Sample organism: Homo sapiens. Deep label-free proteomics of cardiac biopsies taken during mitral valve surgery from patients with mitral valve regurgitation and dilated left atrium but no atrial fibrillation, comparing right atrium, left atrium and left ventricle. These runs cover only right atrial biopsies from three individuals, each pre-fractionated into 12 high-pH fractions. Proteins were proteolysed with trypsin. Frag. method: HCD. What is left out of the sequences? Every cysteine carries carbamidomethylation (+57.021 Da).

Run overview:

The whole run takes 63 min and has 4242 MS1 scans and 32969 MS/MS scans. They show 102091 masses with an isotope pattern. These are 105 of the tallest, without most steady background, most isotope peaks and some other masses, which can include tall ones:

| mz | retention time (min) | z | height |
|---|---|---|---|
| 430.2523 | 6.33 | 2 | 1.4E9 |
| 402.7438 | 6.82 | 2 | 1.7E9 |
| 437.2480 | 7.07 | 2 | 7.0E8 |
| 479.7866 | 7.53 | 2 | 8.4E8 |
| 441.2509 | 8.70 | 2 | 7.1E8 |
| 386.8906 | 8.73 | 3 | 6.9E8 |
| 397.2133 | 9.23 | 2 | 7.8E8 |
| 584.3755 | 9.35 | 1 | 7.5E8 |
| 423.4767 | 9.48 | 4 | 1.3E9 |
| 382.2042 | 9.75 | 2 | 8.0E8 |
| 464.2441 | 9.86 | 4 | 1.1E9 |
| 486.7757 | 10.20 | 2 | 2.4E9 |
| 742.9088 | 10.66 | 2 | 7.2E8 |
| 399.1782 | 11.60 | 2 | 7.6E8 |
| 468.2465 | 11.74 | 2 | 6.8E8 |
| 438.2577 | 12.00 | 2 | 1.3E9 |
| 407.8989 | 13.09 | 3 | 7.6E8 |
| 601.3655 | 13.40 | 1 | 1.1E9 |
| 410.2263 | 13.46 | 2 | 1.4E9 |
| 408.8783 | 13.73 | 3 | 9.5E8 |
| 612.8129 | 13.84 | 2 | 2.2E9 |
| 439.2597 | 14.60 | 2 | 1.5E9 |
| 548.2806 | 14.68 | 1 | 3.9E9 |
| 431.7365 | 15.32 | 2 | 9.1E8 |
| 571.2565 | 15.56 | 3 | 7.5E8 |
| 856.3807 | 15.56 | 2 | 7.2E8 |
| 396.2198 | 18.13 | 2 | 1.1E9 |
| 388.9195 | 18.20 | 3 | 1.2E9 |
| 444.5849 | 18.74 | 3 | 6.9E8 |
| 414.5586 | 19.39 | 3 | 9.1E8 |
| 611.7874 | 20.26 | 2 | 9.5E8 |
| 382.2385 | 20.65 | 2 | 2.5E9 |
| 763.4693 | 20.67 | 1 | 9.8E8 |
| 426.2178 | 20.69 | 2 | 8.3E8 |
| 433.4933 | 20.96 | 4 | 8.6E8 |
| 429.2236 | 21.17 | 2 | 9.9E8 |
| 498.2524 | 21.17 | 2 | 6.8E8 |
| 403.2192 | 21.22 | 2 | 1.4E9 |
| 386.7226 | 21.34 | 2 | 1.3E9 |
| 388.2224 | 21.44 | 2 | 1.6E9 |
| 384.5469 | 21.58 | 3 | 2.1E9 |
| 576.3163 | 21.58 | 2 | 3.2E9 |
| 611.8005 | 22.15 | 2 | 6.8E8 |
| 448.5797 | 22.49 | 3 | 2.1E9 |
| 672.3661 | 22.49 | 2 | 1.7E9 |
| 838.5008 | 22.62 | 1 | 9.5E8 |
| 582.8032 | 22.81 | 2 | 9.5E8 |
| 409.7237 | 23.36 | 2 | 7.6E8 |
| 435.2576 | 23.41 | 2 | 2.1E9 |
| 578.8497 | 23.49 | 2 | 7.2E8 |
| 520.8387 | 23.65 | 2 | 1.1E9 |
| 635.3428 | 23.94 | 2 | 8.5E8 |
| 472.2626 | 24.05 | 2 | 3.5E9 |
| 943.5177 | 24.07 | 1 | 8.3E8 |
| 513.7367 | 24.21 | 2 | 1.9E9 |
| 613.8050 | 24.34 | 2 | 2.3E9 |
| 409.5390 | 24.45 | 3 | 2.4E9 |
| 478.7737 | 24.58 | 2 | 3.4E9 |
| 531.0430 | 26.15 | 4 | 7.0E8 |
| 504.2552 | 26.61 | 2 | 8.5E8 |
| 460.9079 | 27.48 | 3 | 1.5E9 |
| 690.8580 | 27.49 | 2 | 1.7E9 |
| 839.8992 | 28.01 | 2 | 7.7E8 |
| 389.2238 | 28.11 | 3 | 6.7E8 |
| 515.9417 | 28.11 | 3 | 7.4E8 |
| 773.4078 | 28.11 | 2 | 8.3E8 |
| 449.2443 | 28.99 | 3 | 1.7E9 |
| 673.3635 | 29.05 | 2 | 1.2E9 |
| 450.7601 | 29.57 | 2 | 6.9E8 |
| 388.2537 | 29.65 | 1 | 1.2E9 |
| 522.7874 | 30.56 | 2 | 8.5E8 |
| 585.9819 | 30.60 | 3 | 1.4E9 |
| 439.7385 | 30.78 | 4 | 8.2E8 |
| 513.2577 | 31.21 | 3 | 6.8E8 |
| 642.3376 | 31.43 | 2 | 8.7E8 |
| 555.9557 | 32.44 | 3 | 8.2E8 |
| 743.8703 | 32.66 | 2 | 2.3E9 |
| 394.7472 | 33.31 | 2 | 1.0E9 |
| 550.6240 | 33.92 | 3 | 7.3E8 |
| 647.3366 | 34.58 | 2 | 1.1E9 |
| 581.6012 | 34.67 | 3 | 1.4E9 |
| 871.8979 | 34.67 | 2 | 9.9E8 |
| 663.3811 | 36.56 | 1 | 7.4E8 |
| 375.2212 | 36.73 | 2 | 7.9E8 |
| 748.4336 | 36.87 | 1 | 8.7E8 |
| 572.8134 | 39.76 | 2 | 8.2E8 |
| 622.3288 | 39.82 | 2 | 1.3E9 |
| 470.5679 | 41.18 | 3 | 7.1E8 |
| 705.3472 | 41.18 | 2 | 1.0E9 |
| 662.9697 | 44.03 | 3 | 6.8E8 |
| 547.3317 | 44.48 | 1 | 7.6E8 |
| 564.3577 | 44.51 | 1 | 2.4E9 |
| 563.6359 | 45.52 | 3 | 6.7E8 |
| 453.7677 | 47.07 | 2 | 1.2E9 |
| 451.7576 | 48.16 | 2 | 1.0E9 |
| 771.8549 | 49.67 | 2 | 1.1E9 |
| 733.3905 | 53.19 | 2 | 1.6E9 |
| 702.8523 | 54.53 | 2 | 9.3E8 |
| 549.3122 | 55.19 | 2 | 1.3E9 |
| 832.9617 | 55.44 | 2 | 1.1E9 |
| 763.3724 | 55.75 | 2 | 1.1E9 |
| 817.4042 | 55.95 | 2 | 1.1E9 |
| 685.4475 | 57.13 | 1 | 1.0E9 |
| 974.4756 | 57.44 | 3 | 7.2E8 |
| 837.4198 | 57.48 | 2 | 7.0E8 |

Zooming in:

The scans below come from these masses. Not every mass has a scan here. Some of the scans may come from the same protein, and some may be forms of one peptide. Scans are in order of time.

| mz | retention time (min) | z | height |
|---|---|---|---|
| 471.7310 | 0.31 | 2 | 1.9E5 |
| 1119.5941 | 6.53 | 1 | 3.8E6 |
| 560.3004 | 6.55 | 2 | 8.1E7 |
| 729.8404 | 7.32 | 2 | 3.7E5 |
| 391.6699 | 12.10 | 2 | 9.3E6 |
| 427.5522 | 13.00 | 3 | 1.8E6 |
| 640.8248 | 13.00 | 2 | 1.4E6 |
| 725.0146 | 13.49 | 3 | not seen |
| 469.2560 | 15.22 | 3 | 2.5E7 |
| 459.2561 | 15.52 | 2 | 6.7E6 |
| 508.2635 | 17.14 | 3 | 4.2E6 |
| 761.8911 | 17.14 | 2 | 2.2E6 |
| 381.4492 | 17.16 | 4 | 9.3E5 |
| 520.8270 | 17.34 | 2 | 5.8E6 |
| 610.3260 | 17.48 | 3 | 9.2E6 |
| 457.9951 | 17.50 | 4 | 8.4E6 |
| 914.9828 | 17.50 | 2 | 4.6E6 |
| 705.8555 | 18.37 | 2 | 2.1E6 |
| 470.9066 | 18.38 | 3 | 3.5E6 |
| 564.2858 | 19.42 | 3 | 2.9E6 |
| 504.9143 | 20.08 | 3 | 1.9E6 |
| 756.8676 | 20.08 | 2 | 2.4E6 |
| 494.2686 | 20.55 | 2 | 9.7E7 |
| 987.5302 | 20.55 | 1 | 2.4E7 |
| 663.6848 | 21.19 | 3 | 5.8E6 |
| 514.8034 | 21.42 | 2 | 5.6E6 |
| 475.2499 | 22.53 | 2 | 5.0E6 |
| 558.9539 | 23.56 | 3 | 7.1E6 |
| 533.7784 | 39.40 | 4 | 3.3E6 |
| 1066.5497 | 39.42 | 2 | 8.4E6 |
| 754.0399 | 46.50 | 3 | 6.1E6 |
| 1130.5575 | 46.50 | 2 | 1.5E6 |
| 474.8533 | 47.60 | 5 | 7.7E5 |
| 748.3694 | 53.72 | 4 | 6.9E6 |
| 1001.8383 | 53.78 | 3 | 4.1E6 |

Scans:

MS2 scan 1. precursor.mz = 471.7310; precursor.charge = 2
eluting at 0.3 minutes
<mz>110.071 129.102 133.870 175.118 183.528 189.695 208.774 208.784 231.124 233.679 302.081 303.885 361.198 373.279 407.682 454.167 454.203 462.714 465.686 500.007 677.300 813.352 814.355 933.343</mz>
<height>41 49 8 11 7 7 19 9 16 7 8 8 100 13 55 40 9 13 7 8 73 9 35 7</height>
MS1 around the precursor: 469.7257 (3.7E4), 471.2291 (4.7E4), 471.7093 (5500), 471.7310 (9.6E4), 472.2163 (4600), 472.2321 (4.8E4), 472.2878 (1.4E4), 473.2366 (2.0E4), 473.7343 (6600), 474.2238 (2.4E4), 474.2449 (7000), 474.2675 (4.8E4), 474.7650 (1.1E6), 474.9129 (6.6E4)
Suggested sequence: KHGSGDWR (confidence 0.95)
Ions assigned: y1 +R = 175.12; y2 +W = 361.20; y6 = 677.30; y7 +H = 814.36; y7++ = 407.68; imm(H) = 110.07

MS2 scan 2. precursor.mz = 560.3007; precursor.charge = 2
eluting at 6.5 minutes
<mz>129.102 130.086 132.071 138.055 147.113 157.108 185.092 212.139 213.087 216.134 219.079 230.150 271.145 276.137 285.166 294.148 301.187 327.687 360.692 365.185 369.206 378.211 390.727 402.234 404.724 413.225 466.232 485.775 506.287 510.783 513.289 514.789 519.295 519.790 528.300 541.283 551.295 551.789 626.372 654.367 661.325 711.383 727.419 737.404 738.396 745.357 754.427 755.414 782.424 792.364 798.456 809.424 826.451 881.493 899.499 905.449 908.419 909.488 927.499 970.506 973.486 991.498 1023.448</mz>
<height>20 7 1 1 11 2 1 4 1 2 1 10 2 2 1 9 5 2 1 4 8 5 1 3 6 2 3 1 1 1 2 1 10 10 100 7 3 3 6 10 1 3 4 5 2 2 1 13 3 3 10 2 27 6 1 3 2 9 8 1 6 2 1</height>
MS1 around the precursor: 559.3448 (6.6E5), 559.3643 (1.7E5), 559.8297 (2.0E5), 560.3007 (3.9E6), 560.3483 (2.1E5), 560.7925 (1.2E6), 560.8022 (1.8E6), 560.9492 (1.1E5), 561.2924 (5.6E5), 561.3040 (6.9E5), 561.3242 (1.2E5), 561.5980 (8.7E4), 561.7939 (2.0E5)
Suggested sequence: RQQQLTAM(+15.99)K (confidence 0.99)
Ions assigned: y1 +K = 147.11; y2 +M(+15.99) = 294.15; y3 +A = 365.19; y4 +T = 466.23; b2 +RQ = 285.17; b3 +Q = 413.23; b4 +Q = 541.28; b4++ = 271.15; b5 +L = 654.37; b5++ = 327.69; b6 +T = 755.41; b6++ = 378.21; b7 +A = 826.45; b8 +M(+15.99) = 973.49; y1-H2O = 129.10; y1-NH3 = 130.09; y2-CH4SO = 230.15; y2-H2O = 276.14; y3-CH4SO = 301.19; y4-CH4SO = 402.23; y8-CH4SO = 899.50; b6-H2O = 737.40; b6-H2O++ = 369.21; b7-NH3 = 809.42; b7-H2O++ = 404.72; b8-CH4SO = 909.49; a4 = 513.29; a5 = 626.37; a6 = 727.42; a7 = 798.46; prec-CH4SO++ = 528.30; prec-H2O++ = 551.30; prec-NH3++ = 551.79

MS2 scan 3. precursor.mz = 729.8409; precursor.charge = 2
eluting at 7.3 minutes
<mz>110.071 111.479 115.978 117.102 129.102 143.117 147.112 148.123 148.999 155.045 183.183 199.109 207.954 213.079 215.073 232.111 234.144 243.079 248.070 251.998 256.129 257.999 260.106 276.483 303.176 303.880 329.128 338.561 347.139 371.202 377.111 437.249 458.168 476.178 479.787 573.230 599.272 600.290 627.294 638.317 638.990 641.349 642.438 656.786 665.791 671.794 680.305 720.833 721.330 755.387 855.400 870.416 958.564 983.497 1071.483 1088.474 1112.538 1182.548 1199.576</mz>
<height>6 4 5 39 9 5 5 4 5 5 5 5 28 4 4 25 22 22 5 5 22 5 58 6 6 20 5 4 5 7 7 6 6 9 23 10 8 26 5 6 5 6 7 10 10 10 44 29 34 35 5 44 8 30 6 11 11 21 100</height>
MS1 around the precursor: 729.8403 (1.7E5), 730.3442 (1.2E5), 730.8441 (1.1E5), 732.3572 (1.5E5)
Suggested sequence: VCSELDNNRHSK (confidence 0.99)
Ions assigned: y1 +K = 147.11; y2 +S = 234.14; y3 +H = 371.20; y5 +NR = 641.35; y6 +N = 755.39; y7 +D = 870.42; y8 +L = 983.50; y9 +E = 1112.54; y10 +S = 1199.58; y10++ = 600.29; y11++ +C = 680.31; b2 +VC = 260.11; b3 +S = 347.14; b4 +E = 476.18; b9 = 1088.47; b11++ +HS = 656.79; y1-H2O = 129.10; y10-NH3 = 1182.55; y11-NH3++ = 671.79; b3-H2O = 329.13; b4-H2O = 458.17; a2 = 232.11; prec-H2O++ = 720.83; prec-NH3++ = 721.33; int. CS = 248.07; int. CSE = 377.11; imm(H) = 110.07

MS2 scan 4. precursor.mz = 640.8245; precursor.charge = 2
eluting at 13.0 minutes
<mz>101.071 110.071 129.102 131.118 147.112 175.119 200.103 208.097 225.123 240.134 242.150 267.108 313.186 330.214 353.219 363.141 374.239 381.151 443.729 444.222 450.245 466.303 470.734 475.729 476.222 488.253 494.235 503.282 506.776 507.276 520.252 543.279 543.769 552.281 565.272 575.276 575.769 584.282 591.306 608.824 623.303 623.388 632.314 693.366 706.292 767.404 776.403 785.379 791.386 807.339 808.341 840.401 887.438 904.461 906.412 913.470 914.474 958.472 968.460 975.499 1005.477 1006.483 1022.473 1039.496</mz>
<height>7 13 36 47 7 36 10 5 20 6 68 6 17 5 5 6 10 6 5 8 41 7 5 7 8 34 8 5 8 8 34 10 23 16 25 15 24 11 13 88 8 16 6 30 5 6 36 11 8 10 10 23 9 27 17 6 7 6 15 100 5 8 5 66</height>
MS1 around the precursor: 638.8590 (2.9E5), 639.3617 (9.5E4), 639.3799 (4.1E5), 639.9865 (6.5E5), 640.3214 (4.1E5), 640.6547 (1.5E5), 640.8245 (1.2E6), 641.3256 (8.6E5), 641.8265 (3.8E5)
Suggested sequence: LQAQM(+15.99)KDFQR (confidence 0.99)
Ions assigned: y1 +R = 175.12; y3 +FQ = 450.25; y4 +D = 565.27; y5 +K = 693.37; y6 +M(+15.99) = 840.40; y7 +Q = 968.46; y8 +A = 1039.50; y8++ = 520.25; y9++ +Q = 584.28; b2 +LQ = 242.15; b3 +A = 313.19; y6-CH4SO = 776.40; y7-CH4SO = 904.46; y7-H2O++ = 475.73; y7-NH3++ = 476.22; y8-CH4SO = 975.50; y8-NH3 = 1022.47; y8-CH4SO++ = 488.25; y9-CH4SO++ = 552.28; y9-H2O++ = 575.28; y9-NH3++ = 575.77; b2-NH3 = 225.12; b7-CH4SO = 767.40; b8-CH4SO = 914.47; prec-CH4SO++ = 608.82; prec-NH3++ = 632.31; imm(Q) = 101.07

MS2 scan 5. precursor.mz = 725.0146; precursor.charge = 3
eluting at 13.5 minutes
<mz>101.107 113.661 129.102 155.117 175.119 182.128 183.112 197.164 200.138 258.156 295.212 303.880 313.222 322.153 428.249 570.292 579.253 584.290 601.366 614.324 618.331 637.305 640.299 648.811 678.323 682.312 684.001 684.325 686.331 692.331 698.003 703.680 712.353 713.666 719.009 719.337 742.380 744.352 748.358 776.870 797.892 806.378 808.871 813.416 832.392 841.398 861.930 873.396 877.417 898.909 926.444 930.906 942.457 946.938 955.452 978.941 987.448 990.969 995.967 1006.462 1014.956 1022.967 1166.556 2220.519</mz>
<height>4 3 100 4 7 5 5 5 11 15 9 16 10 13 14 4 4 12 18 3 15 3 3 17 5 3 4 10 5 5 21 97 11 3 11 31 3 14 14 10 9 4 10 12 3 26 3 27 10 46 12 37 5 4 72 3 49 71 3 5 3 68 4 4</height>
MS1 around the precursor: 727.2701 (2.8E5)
Suggested sequence: KALDEETRSHEAQVQEM(+15.99)R (confidence 0.99)
Ions assigned: y1 +R = 175.12; y2 +M(+15.99) = 322.15; y4 +QE = 579.25; y5 +V = 678.32; y6 +Q = 806.38; y7 +A = 877.42; y8 +E = 1006.46; y12++ = 744.35; y13++ +E = 808.87; y14++ +E = 873.40; y15++ +D = 930.91; y16++ +L = 987.45; y17++ +A = 1022.97; y17+++ = 682.31; b2 +KA = 200.14; b3 +L = 313.22; b4 +D = 428.25; b6 +EE = 686.33; b10++ = 584.29; b11++ +E = 648.81; b12++ +A = 684.33; b13++ +Q = 748.36; b14++ +V = 797.89; b16++ +QE = 926.44; y2-CH4SO = 258.16; y5-CH4SO = 614.32; y6-CH4SO = 742.38; y7-CH4SO = 813.42; y8-CH4SO = 942.46; y10-CH4SO = 1166.56; y12-CH4SO++ = 712.35; y13-CH4SO++ = 776.87; y14-CH4SO++ = 841.40; y15-CH4SO++ = 898.91; y16-CH4SO++ = 955.45; y16-NH3++ = 978.94; y17-CH4SO++ = 990.97; b2-H2O = 182.13; b2-NH3 = 183.11; b3-H2O = 295.21; b11-NH3++ = 640.30; a1 = 101.11; prec-CH4SO+++ = 703.68; prec-H2O+++ = 719.01; prec-NH3+++ = 719.34

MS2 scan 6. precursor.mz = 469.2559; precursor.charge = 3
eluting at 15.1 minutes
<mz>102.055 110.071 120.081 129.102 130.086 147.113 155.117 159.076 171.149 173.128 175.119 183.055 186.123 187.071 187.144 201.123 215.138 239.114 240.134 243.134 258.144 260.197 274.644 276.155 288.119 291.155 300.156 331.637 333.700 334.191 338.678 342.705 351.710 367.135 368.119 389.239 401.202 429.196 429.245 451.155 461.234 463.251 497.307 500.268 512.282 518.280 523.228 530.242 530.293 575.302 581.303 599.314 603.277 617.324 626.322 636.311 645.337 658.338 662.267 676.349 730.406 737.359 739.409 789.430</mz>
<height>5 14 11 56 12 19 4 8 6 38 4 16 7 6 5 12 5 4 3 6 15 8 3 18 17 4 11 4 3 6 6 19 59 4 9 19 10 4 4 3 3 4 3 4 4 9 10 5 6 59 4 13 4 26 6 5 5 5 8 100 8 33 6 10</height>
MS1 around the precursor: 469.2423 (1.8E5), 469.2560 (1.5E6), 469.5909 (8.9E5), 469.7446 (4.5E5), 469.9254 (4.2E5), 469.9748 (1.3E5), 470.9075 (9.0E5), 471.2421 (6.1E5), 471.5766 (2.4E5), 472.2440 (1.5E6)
Suggested sequence: GKKDTSITGELEK (confidence 0.99)
Ions assigned: y1 +K = 147.11; y2 +E = 276.16; y3 +L = 389.24; y4 +E = 518.28; y5 +G = 575.30; y6 +T = 676.35; y6++ = 338.68; y7 +I = 789.43; b2 +GK = 186.12; b4 +KD = 429.25; b5 +T = 530.29; b6 +S = 617.32; b7 +I = 730.41; y1-H2O = 129.10; y1-NH3 = 130.09; y2-H2O = 258.14; y4-H2O = 500.27; y6-H2O = 658.34; b5-H2O = 512.28; b6-H2O = 599.31; prec-H2O+++ = 463.25; int. TG = 159.08; int. SI-CO = 173.13; int. GE = 187.07; int. IT-CO = 187.14; int. SI = 201.12; int. IT = 215.14; int. EL = 243.13; int. TGE = 288.12; int. GEL = 300.16; int. ITGE = 401.20; int. GELE = 429.20; imm(E) = 102.06

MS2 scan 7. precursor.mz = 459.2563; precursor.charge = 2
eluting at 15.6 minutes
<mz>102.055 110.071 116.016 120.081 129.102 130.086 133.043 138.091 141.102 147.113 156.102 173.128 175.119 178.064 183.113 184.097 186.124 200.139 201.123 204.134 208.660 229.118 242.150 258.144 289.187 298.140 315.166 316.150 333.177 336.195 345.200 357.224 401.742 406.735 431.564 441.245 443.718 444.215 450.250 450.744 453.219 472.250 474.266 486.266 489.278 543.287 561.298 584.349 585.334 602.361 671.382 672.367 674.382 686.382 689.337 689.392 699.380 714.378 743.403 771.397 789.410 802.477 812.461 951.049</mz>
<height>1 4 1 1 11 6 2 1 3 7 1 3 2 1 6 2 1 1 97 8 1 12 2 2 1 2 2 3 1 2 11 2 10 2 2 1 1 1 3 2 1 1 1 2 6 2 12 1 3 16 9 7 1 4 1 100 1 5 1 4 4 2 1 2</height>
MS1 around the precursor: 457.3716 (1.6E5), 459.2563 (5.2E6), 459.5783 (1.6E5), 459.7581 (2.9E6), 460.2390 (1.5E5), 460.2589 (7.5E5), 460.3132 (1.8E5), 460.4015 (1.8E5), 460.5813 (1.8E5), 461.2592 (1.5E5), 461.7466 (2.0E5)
Suggested sequence: DLSLREGK (confidence 0.99)
Ions assigned: y1 +K = 147.11; y2 +G = 204.13; y3 +E = 333.18; y4 +R = 489.28; y5 +L = 602.36; y6 +S = 689.39; y6++ = 345.20; y7 +L = 802.48; y7++ = 401.74; b2 +DL = 229.12; b3 +S = 316.15; b5 +LR = 585.33; b6 +E = 714.38; b7 +G = 771.40; y1-H2O = 129.10; y1-NH3 = 130.09; y2-H2O = 186.12; y3-H2O = 315.17; y4-NH3 = 472.25; y5-H2O = 584.35; y6-H2O = 671.38; y6-NH3 = 672.37; y6-H2O++ = 336.20; b3-H2O = 298.14; a2 = 201.12; a6 = 686.38; a7 = 743.40; prec-H2O++ = 450.25; prec-NH3++ = 450.74; int. SLR = 357.22; int. SLRE = 486.27; imm(E) = 102.06

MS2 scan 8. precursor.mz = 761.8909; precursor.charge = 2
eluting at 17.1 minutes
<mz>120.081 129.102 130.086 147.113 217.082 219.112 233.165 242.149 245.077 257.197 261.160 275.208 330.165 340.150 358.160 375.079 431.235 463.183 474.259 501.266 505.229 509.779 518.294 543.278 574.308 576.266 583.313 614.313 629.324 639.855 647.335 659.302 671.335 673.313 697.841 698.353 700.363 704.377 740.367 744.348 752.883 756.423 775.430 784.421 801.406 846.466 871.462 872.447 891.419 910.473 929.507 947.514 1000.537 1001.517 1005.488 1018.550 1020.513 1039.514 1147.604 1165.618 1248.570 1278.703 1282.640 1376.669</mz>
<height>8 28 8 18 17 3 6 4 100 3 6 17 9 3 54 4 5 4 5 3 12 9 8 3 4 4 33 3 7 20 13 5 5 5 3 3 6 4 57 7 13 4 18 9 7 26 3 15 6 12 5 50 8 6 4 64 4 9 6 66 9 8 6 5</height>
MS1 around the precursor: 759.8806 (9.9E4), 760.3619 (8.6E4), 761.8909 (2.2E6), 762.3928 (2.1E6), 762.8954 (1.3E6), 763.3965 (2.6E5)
Suggested sequence: DEIFATAKENEKK (confidence 0.99)
Ions assigned: y1 +K = 147.11; y2 +K = 275.21; y4 +NE = 518.29; y5 +E = 647.34; y6 +K = 775.43; y7 +A = 846.47; y8 +T = 947.51; y8++ = 474.26; y9 +A = 1018.55; y9++ = 509.78; y10 +F = 1165.62; y10++ = 583.31; y11 +I = 1278.70; y11++ = 639.86; y12++ +E = 704.38; b2 +DE = 245.08; b3 +I = 358.16; b4 +F = 505.23; b5 +A = 576.27; b9 = 1005.49; b11 +NE = 1248.57; b12 +K = 1376.67; y1-H2O = 129.10; y1-NH3 = 130.09; y2-H2O = 257.20; y4-NH3 = 501.27; y5-H2O = 629.32; y8-H2O = 929.51; y9-H2O = 1000.54; y9-NH3 = 1001.52; y10-H2O = 1147.60; y10-H2O++ = 574.31; b3-H2O = 340.15; b6-H2O = 659.30; a2 = 217.08; a3 = 330.17; prec-H2O++ = 752.88; int. FA = 219.11; int. IF-CO = 233.17; int. IF = 261.16; imm(F) = 120.08

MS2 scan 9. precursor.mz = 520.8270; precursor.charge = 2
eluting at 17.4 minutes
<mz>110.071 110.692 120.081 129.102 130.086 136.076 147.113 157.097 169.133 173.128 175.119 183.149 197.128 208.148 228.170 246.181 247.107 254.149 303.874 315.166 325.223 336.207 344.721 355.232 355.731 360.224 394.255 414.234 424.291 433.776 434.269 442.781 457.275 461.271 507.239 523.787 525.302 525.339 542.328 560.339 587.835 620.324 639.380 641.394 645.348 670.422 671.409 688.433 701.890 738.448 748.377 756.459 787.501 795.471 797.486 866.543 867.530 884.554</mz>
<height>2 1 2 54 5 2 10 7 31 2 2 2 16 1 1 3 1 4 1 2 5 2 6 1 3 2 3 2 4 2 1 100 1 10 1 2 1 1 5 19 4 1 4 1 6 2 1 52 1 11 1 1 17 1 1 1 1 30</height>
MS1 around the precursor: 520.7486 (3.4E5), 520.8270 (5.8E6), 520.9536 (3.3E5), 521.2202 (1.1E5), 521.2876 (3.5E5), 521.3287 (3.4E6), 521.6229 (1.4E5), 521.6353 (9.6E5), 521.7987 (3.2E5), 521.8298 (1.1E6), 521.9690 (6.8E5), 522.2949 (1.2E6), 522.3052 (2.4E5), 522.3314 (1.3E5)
Suggested sequence: GVPVKVTNVK (confidence 0.99)
Ions assigned: y1 +K = 147.11; y2 +V = 246.18; y3 +N = 360.22; y4 +T = 461.27; y5 +V = 560.34; y6 +K = 688.43; y6++ = 344.72; y7 +V = 787.50; y7++ = 394.26; y8 +P = 884.55; y8++ = 442.78; b2 +GV = 157.10; b3 +P = 254.15; b8 = 795.47; y1-NH3 = 130.09; y2-H2O = 228.17; y5-H2O = 542.33; y6-H2O = 670.42; y6-NH3 = 671.41; y6-NH3++ = 336.21; y8-H2O = 866.54; y8-NH3 = 867.53; y8-H2O++ = 433.78; y8-NH3++ = 434.27; a2 = 129.10; int. VP-CO = 169.13; int. VP = 197.13; int. VTN = 315.17; int. PVK = 325.22; int. VTNV = 414.23; int. VPVK = 424.29; int. PVKVT = 525.34; int. PVKVTN = 639.38

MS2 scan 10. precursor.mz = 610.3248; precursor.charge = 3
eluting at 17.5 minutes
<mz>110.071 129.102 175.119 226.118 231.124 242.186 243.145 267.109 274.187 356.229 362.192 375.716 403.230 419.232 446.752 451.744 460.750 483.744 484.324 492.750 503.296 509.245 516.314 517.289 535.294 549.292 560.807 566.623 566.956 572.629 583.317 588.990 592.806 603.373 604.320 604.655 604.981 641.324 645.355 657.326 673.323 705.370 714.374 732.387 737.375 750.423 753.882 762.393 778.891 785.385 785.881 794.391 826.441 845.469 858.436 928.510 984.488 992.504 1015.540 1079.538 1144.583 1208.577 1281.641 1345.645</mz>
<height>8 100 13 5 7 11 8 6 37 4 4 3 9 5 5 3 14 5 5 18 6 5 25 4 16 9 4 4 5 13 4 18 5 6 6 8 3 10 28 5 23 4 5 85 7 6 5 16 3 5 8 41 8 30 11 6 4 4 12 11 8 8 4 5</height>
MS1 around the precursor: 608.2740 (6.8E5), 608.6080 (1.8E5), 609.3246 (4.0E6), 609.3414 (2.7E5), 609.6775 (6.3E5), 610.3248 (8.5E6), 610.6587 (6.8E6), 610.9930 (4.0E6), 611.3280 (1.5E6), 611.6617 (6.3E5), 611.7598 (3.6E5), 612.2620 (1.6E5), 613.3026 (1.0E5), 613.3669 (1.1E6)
Suggested sequence: LKNKHESM(+15.99)ISELEVR (confidence 0.99)
Ions assigned: y1 +R = 175.12; y2 +V = 274.19; y3 +E = 403.23; y4 +L = 516.31; y5 +E = 645.36; y6 +S = 732.39; y7 +I = 845.47; y8 +M(+15.99) = 992.50; y9 +S = 1079.54; y10 +E = 1208.58; y11 +H = 1345.65; y11++ = 673.32; y12++ +K = 737.38; y13++ +N = 794.39; y14++ +K = 858.44; y14+++ = 572.63; b2 +LK = 242.19; b3 +N = 356.23; b4 +K = 484.32; b6 +HE = 750.42; b6++ = 375.72; b7++ +S = 419.23; b8 +M(+15.99) = 984.49; b8++ = 492.75; b9++ +I = 549.29; b10++ +S = 592.81; b11++ +E = 657.33; y6-H2O = 714.37; y8-CH4SO = 928.51; y9-CH4SO = 1015.54; y10-CH4SO = 1144.58; y11-CH4SO = 1281.64; y11-CH4SO++ = 641.32; y12-CH4SO++ = 705.37; y13-CH4SO++ = 762.39; y13-H2O++ = 785.39; y13-NH3++ = 785.88; y14-CH4SO++ = 826.44; b5-H2O = 603.37; b8-H2O++ = 483.74; prec-CH4SO+++ = 588.99; prec-H2O+++ = 604.32; int. KN = 243.15; int. HE = 267.11; int. NKHE = 509.25; imm(H) = 110.07; prec-H2O+++ isotope = 604.66

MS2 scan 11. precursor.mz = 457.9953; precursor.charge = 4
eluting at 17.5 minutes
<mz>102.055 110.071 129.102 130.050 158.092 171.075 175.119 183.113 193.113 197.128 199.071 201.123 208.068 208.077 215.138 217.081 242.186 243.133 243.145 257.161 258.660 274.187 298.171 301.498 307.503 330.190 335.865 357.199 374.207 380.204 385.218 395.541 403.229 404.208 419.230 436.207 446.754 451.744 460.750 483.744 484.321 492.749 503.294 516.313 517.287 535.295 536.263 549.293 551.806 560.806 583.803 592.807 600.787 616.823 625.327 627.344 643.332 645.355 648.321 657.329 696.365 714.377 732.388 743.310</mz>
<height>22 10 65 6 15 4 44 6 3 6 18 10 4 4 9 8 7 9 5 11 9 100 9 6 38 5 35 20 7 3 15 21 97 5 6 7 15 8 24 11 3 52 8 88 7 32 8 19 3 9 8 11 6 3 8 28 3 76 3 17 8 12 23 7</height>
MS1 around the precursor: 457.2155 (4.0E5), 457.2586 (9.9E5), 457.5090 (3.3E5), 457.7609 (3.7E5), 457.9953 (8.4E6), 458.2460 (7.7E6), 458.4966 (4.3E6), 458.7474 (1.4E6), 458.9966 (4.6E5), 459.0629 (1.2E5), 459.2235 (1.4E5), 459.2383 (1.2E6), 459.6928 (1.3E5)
Same neutral mass as scan 10, in a different charge state and at about the same time. Recurring here: scan 10's b10++, b11++, y1, y2, y3, y4, y5 and y6.
Suggested sequence: LKNKHESM(+15.99)ISELEVR (confidence 0.98)
Ions assigned: y1 +R = 175.12; y2 +V = 274.19; y3 +E = 403.23; y4 +L = 516.31; y4++ = 258.66; y5 +E = 645.36; y6 +S = 732.39; b2 +LK = 242.19; b4 +NK = 484.32; b7++ +HES = 419.23; b8++ +M(+15.99) = 492.75; b9++ +I = 549.29; b10++ +S = 592.81; b10+++ = 395.54; b11++ +E = 657.33; y1-NH3 = 158.09; y2-NH3 = 257.16; y3-H2O = 385.22; y3-H2O++ = 193.11; y5-H2O = 627.34; y6-H2O = 714.38; b8-H2O++ = 483.74; b10-H2O++ = 583.80; b11-H2O++ = 648.32; int. IS-H2O = 183.11; int. ES-H2O = 199.07; int. IS = 201.12; int. EL-CO = 215.14; int. ES = 217.08; int. EL = 243.13; int. KN = 243.15; int. NKH = 380.20; imm(E) = 102.06; imm(H) = 110.07

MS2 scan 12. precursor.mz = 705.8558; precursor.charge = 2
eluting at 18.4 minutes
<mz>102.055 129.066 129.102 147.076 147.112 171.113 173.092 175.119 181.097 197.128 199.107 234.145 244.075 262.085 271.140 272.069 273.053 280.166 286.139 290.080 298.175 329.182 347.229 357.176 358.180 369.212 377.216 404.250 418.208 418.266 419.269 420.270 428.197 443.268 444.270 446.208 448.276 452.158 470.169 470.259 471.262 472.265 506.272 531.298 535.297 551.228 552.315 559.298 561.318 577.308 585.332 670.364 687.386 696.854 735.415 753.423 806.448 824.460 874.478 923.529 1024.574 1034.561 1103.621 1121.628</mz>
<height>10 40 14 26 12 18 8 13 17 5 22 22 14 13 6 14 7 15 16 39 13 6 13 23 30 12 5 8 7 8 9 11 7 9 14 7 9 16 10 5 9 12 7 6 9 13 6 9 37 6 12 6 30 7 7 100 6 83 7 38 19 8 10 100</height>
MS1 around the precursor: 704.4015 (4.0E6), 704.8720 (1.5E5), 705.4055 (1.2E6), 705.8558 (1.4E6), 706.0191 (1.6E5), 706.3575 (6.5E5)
Suggested sequence: ECPTVAPAHSLTK (confidence 0.99)
Ions assigned: y1 +K = 147.11; y4 +SLT = 448.28; y5 +H = 585.33; y7 +PA = 753.42; y7++ = 377.22; y8 +A = 824.46; y9 +V = 923.53; y10 +T = 1024.57; y11 +P = 1121.63; y11++ = 561.32; b2 +EC = 290.08; y1-H2O = 129.10; y7-H2O = 735.42; y8-H2O = 806.45; y11-H2O = 1103.62; y11-H2O++ = 552.32; b2-H2O = 272.07; b4-H2O = 470.17; a1 = 102.06; a2 = 262.09; prec-H2O++ = 696.85; int. VA = 171.11; int. PT-H2O = 181.10; int. PT = 199.11; int. PTV-H2O = 280.17; int. PTV = 298.18; int. PTVA = 369.21; int. PAHSL = 506.27

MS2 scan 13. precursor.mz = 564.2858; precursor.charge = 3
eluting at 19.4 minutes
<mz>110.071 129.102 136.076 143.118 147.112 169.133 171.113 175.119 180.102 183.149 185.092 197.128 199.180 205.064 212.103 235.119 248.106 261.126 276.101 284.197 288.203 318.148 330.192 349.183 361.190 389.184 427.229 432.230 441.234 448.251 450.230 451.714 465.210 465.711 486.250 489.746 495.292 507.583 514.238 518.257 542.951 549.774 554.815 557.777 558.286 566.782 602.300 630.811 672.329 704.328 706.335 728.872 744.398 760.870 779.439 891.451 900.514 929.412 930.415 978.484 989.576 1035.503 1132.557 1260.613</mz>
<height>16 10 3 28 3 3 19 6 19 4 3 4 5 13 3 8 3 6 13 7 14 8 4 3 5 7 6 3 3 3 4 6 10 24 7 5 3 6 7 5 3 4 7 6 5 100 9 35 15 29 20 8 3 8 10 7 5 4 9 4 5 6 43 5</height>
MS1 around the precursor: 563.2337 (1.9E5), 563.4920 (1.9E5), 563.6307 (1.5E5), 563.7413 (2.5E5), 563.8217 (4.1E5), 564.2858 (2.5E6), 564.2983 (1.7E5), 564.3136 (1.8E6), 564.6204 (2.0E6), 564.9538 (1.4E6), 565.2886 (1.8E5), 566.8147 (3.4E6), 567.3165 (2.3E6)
Suggested sequence: no confident match

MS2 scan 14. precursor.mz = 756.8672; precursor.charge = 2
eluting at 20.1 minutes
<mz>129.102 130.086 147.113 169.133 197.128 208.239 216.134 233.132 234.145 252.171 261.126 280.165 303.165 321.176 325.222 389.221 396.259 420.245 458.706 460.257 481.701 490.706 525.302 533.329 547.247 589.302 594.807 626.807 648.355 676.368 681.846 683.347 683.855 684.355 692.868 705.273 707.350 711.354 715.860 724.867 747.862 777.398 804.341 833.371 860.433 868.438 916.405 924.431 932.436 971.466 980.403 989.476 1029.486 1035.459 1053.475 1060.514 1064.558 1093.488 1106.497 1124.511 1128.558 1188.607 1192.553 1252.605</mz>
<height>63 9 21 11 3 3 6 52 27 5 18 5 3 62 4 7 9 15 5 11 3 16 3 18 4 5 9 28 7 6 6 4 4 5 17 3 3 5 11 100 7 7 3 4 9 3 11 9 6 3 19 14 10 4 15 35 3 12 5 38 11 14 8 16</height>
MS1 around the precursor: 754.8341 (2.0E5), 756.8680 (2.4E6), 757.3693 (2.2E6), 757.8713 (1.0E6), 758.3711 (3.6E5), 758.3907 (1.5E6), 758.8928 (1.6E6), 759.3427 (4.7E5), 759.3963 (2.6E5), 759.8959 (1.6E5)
Suggested sequence: M(+15.99)LKAEM(+15.99)EDLVSSK (confidence 0.99)
Ions assigned: y1 +K = 147.11; y2 +S = 234.15; y3 +S = 321.18; y4 +V = 420.25; y5 +L = 533.33; y6 +D = 648.36; y7 +E = 777.40; y8 +M(+15.99) = 924.43; y9 +E = 1053.48; y10 +A = 1124.51; y11 +K = 1252.61; y11++ = 626.81; y12++ +L = 683.35; b2 +M(+15.99)L = 261.13; b3 +K = 389.22; b4 +A = 460.26; b5 +E = 589.30; b8 +M(+15.99)ED = 980.40; b8++ = 490.71; b9 +L = 1093.49; b9++ = 547.25; b10 +V = 1192.55; y1-H2O = 129.10; y1-NH3 = 130.09; y2-H2O = 216.13; y3-H2O = 303.17; y8-CH4SO = 860.43; y9-CH4SO = 989.48; y9-H2O = 1035.46; y10-CH4SO = 1060.51; y10-H2O = 1106.50; y11-CH4SO = 1188.61; y11-CH4SO++ = 594.81; b2-CH4SO = 197.13; b3-CH4SO = 325.22; b4-CH4SO = 396.26; b5-CH4SO = 525.30; b8-CH4SO = 916.41; b8-H2O++ = 481.70; b9-CH4SO = 1029.49; b10-CH4SO = 1128.56; a2 = 233.13; prec-CH4SO++ = 724.87; prec-H2O++ = 747.86; y12++ isotope = 683.86; y12++ 2nd isotope = 684.36

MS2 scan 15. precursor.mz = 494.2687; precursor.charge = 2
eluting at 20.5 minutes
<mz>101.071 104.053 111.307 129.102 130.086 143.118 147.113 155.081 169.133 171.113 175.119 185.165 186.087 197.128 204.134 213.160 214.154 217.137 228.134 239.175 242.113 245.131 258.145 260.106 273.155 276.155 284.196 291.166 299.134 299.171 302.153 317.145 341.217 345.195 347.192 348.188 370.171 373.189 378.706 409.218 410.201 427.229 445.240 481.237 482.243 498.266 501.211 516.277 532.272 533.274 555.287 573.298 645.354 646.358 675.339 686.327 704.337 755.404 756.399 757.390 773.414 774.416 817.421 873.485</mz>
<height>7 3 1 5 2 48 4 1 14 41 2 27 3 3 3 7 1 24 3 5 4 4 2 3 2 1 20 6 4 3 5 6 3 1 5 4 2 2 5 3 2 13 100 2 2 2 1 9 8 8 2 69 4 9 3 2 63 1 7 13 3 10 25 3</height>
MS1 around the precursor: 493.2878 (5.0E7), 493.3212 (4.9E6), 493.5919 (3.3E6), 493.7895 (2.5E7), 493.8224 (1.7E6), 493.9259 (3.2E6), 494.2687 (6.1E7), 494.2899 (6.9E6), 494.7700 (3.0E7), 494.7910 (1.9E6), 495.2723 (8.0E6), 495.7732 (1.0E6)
Suggested sequence: AVIMGAPGSGK (confidence 0.99)
Ions assigned: y1 +K = 147.11; y2 +G = 204.13; y3 +S = 291.17; y4 +G = 348.19; y5 +P = 445.24; y6 +A = 516.28; y7 +G = 573.30; y8 +M = 704.34; y9 +I = 817.42; y9++ = 409.22; b2 +AV = 171.11; b3 +I = 284.20; y1-H2O = 129.10; y1-NH3 = 130.09; y3-H2O = 273.16; y5-H2O = 427.23; y6-H2O = 498.27; y7-H2O = 555.29; y8-H2O = 686.33; a2 = 143.12; int. PG = 155.08; int. VI-CO = 185.17; int. VI = 213.16; int. IM-CO = 217.14; int. PGS = 242.11; int. IM = 245.13; int. MGA = 260.11; int. PGSG = 299.13; int. IMG = 302.15; int. IMGA = 373.19; imm(M) = 104.05

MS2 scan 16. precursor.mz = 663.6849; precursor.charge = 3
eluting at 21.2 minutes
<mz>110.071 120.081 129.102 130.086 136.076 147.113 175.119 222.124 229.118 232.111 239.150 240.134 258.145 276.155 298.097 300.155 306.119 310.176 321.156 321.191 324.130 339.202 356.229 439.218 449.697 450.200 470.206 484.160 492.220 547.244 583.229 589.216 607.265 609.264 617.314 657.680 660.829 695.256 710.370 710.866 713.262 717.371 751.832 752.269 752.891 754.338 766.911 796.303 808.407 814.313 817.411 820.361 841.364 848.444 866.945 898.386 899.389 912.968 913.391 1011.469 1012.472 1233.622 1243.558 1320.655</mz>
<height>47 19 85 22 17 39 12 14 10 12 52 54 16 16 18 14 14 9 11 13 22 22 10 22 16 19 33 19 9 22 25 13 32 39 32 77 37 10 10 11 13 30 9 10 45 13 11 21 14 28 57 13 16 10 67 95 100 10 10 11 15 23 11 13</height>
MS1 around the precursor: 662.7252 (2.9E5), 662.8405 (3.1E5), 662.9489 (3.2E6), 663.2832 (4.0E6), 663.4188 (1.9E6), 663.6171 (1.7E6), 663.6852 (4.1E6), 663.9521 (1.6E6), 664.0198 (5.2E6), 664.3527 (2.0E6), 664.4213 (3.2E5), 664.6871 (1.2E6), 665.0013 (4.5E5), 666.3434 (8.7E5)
Suggested sequence: QKVEALSPGDRQQIYEK (confidence 0.99)
Ions assigned: y1 +K = 147.11; y2 +E = 276.16; y3 +Y = 439.22; y10 = 1233.62; y10++ = 617.31; y11 +S = 1320.66; y11++ = 660.83; y12++ +L = 717.37; y13++ +A = 752.89; y14++ +E = 817.41; y15++ +V = 866.95; b3 +QKV = 356.23; y1-H2O = 129.10; y1-NH3 = 130.09; y2-H2O = 258.15; b2-H2O = 239.15; b2-NH3 = 240.13; b2-H2O++ = 120.08; b3-NH3 = 339.20; b13-H2O++ = 710.37; b13-NH3++ = 710.87; b14-H2O++ = 766.91; b15-H2O++ = 848.44; b16-H2O++ = 912.97; prec-H2O+++ = 657.68; int. VE = 229.12; int. VEA = 300.16; imm(Y) = 136.08

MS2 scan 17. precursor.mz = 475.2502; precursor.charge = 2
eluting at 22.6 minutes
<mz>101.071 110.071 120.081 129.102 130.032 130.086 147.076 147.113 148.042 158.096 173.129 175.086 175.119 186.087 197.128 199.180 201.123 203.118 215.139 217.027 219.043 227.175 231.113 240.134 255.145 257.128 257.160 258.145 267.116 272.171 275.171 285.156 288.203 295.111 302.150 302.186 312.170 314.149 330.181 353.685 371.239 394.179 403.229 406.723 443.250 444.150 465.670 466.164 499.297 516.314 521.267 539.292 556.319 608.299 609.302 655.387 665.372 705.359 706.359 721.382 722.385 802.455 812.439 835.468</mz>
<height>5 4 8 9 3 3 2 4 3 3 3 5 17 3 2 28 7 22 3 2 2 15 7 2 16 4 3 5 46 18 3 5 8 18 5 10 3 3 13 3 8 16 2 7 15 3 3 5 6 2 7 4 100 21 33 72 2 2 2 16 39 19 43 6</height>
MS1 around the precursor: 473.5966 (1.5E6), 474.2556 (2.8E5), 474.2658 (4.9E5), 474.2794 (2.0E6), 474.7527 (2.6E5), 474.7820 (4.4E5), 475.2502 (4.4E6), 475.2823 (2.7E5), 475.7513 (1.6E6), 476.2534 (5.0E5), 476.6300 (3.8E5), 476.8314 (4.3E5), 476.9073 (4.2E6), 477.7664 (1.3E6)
Suggested sequence: M(+15.99)FVGQVPR (confidence 0.99)
Ions assigned: y1 +R = 175.12; y2 +P = 272.17; y3 +V = 371.24; y4 +Q = 499.30; y5 +G = 556.32; y6 +V = 655.39; y7 +F = 802.46; b2 +M(+15.99)F = 295.11; b3 +V = 394.18; y2-NH3 = 255.15; y5-NH3 = 539.29; b2-CH4SO = 231.11; b3-CH4SO = 330.18; a2 = 267.12; prec-CH4SO++ = 443.25; int. GQ = 186.09; int. VP = 197.13; int. VGQ = 285.16; imm(Q) = 101.07; imm(F) = 120.08

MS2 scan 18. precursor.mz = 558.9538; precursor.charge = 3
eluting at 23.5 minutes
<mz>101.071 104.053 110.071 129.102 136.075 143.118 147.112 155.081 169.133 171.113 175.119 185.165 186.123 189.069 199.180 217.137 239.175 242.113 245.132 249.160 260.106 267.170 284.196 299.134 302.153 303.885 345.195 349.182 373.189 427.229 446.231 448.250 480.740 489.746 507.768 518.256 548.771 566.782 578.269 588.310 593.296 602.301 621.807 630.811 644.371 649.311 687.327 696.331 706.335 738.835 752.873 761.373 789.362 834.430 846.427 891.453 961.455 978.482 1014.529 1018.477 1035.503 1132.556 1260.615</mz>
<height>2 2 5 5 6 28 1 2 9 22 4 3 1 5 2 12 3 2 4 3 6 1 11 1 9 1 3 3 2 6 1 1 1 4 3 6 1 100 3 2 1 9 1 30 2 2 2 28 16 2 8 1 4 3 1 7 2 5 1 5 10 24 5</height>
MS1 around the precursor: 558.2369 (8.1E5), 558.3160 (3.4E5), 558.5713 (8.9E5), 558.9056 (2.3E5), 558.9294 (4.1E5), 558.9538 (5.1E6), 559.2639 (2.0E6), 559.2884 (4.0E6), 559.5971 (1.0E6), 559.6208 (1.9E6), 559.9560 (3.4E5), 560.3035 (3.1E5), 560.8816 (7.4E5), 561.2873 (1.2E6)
Suggested sequence: unassigned

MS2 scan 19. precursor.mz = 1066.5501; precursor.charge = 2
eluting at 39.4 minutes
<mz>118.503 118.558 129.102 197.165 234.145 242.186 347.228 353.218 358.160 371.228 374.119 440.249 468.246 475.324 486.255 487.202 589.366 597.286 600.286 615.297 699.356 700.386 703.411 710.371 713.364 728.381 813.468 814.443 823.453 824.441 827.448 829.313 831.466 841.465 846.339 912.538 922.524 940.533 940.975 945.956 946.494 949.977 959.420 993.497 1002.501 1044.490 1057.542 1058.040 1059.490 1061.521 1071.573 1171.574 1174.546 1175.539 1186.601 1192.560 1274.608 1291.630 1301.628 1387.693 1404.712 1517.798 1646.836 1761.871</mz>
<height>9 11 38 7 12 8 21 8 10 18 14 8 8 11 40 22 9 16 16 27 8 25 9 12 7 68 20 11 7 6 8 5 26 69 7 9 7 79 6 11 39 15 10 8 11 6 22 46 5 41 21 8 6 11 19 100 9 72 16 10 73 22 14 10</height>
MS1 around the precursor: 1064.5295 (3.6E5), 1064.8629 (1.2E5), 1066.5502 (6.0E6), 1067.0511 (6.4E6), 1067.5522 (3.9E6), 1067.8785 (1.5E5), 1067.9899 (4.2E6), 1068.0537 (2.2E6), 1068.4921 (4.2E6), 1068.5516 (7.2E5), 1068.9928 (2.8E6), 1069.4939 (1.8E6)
Suggested sequence: KLEDEILVMDDQNNKLSK (confidence 0.99)
Ions assigned: y2 +SK = 234.15; y3 +L = 347.23; y4 +K = 475.32; y5 +N = 589.37; y6 +N = 703.41; y7 +Q = 831.47; y8 +D = 946.49; y9 +D = 1061.52; y10 +M = 1192.56; y11 +V = 1291.63; y12 +L = 1404.71; y13 +I = 1517.80; y14 +E = 1646.84; y15 +D = 1761.87; y16++ +E = 945.96; y17++ +L = 1002.50; b2 +KL = 242.19; b3 +E = 371.23; b4 +D = 486.26; b5 +E = 615.30; b6 +I = 728.38; b7 +L = 841.47; b8 +V = 940.53; b9 +M = 1071.57; b10 +D = 1186.60; b11 +D = 1301.63; b16++ = 949.98; b17++ +S = 993.50; y1-H2O = 129.10; y7-NH3 = 814.44; y9-NH3 = 1044.49; y10-H2O = 1174.55; y10-NH3 = 1175.54; y11-NH3 = 1274.61; y12-NH3 = 1387.69; b3-H2O = 353.22; b4-H2O = 468.25; b5-H2O = 597.29; b6-H2O = 710.37; b7-H2O = 823.45; b7-NH3 = 824.44; b8-H2O = 922.52; b16-H2O++ = 940.98; a6 = 700.39; a7 = 813.47; a8 = 912.54; prec-H2O++ = 1057.54; prec-NH3++ = 1058.04; int. LED = 358.16; int. EDE = 374.12; int. LEDE = 487.20

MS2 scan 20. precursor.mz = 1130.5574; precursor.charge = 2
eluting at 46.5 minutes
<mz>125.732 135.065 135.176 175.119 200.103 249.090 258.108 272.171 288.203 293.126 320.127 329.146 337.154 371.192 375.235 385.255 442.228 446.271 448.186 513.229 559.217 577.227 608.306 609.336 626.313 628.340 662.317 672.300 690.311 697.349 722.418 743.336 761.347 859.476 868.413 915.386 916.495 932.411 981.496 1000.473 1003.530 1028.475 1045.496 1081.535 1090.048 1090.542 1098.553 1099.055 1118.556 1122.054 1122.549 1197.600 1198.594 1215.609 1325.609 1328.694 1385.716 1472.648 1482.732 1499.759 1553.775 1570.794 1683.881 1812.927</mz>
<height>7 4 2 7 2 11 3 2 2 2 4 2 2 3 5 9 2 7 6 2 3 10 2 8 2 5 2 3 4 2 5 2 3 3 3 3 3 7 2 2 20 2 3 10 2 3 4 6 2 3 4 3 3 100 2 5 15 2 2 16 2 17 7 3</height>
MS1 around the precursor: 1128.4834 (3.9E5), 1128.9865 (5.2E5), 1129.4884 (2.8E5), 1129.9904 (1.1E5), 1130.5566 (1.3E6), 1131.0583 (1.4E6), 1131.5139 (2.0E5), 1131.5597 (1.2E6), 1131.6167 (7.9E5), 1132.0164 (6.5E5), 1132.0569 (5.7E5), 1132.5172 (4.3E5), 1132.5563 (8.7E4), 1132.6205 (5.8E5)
Suggested sequence: M(+15.99)TAQELANGIPDSGHLYASIR (confidence 0.99)
Ions assigned: y1 +R = 175.12; y2 +I = 288.20; y3 +S = 375.24; y4 +A = 446.27; y5 +Y = 609.34; y6 +L = 722.42; y7 +H = 859.48; y8 +G = 916.50; y9 +S = 1003.53; y10 +D = 1118.56; y11 +P = 1215.61; y11++ = 608.31; y12 +I = 1328.69; y13 +G = 1385.72; y14 +N = 1499.76; y15 +A = 1570.79; y16 +L = 1683.88; y17 +E = 1812.93; b2 +M(+15.99)T = 249.09; b3 +A = 320.13; b4 +Q = 448.19; b5 +E = 577.23; b6 +L = 690.31; b7 +A = 761.35; b9 +NG = 932.41; b10 +I = 1045.50; y11-H2O = 1197.60; y11-NH3 = 1198.59; y14-NH3 = 1482.73; y15-NH3 = 1553.78; b5-CH4SO = 513.23; b5-H2O = 559.22; b6-CH4SO = 626.31; b6-H2O = 672.30; b7-CH4SO = 697.35; b7-H2O = 743.34; b9-CH4SO = 868.41; b9-NH3 = 915.39; b10-CH4SO = 981.50; b10-NH3 = 1028.48; a6 = 662.32; prec-CH4SO++ = 1098.55; int. AQ = 200.10; int. QE = 258.11; int. AQE = 329.15; int. QEL = 371.19; int. AQEL = 442.23; prec-CH4SO++ isotope = 1099.06

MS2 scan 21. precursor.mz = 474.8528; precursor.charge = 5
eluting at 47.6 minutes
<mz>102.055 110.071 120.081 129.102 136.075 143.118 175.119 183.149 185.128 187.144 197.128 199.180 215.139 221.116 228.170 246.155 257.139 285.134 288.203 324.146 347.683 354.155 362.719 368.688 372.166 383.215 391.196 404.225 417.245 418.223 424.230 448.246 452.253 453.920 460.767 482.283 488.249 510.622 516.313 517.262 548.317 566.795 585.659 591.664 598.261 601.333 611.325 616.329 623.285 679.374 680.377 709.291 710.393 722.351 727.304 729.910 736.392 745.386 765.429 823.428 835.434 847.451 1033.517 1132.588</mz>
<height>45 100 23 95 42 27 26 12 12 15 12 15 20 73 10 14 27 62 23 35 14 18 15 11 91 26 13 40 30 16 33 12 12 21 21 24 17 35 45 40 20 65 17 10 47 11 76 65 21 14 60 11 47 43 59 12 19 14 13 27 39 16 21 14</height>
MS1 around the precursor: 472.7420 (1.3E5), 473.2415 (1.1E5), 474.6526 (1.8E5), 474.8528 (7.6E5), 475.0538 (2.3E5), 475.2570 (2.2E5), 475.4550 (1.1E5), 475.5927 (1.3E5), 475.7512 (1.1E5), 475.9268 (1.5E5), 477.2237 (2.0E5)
Suggested sequence: HFSPEEIAVKVVGEHVEVHAR as its M+1 isotope (confidence 0.99)
Ions assigned: y1 +R = 175.12; y2 +A = 246.16; y3 +H = 383.22; y4 +V = 482.28; y5 +E = 611.33; y6 +V = 710.39; y7 +H = 847.45; y7++ = 424.23; y9 +GE = 1033.52; y9++ = 517.26; y10 +V = 1132.59; y10++ = 566.80; y11++ +V = 616.33; y12++ +K = 680.38; y12+++ = 453.92; y13++ +V = 729.91; y14++ +A = 765.43; y14+++ = 510.62; y15+++ +I = 548.32; b2 +HF = 285.13; b3 +S = 372.17; b5 +PE = 598.26; b6 +E = 727.30; b3-H2O = 354.16; b6-H2O = 709.29; a2 = 257.14; int. IA = 185.13; int. VK = 228.17; imm(E) = 102.06; imm(H) = 110.07; imm(F) = 120.08

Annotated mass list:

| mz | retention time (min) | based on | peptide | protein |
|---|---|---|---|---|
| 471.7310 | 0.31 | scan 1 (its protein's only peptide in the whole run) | KHGSGDWR | IRF2BPL (rests on one peptide) |
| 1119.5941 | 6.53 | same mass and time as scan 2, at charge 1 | RQQQLTAM(+15.99)K | MYH11 (or a close relative) |
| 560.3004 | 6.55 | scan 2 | RQQQLTAM(+15.99)K | MYH11 (or a close relative) |
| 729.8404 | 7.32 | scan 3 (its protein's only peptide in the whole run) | VCSELDNNRHSK | EPS15 (rests on one peptide) |
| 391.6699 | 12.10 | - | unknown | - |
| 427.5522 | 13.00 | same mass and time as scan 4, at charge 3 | LQAQM(+15.99)KDFQR | MYH11 |
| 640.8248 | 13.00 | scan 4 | LQAQM(+15.99)KDFQR | MYH11 |
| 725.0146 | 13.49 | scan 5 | KALDEETRSHEAQVQEM(+15.99)R | MYH11 |
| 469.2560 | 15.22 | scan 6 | GKKDTSITGELEK | MYH11 |
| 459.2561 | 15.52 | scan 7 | DLSLREGK | AFM |
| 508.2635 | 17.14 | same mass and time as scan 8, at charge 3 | DEIFATAKENEKK | MYH11 |
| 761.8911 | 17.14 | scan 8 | DEIFATAKENEKK | MYH11 |
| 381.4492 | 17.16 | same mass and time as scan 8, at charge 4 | DEIFATAKENEKK | MYH11 |
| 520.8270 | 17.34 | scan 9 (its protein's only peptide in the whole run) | GVPVKVTNVK | ASS1 (rests on one peptide) |
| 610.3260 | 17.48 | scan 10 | LKNKHESM(+15.99)ISELEVR | MYH11 |
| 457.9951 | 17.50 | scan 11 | LKNKHESM(+15.99)ISELEVR | MYH11 |
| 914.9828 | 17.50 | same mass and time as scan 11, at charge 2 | LKNKHESM(+15.99)ISELEVR | MYH11 |
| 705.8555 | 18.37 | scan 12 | ECPTVAPAHSLTK | LIMCH1 |
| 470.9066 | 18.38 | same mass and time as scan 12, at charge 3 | ECPTVAPAHSLTK | LIMCH1 |
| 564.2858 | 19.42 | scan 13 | unknown | - |
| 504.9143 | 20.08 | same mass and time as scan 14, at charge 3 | M(+15.99)LKAEM(+15.99)EDLVSSK | MYH11 |
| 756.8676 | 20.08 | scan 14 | M(+15.99)LKAEM(+15.99)EDLVSSK | MYH11 |
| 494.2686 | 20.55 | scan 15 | AVIMGAPGSGK | AK3 |
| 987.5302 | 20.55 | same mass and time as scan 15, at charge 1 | AVIMGAPGSGK | AK3 |
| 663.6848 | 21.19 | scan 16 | QKVEALSPGDRQQIYEK | PITRM1 |
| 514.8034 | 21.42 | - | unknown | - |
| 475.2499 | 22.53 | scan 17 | M(+15.99)FVGQVPR | CELF1 |
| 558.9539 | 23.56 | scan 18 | unknown | - |
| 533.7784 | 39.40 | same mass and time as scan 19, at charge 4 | KLEDEILVMDDQNNKLSK | MYH11 |
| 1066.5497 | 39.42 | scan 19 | KLEDEILVMDDQNNKLSK | MYH11 |
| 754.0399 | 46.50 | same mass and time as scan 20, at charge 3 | M(+15.99)TAQELANGIPDSGHLYASIR | PITRM1 |
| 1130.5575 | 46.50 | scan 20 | M(+15.99)TAQELANGIPDSGHLYASIR | PITRM1 |
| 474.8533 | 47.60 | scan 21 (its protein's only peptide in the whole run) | HFSPEEIAVKVVGEHVEVHAR as its M+1 isotope | HSPB6 (rests on one peptide) |
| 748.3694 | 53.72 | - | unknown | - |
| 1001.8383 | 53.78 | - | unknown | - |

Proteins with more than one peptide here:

- Scans 2, 4, 5, 6, 8, 10, 11, 14 and 19: 8 peptides of Myosin-11 (MYH11, P35749). These scans cover residues 204-216, 809-817, 982-999, 1028-1042, 1181-1198, 1508-1520, 1650-1659 and 1669-1681 of its 1972 residues. 1 of the peptides could also come from a close relative.
- Scans 16 and 20: 2 peptides of Presequence protease, mitochondrial (PITRM1, Q5JRX3). These scans cover residues 524-540 and 705-725 of its 1037 residues.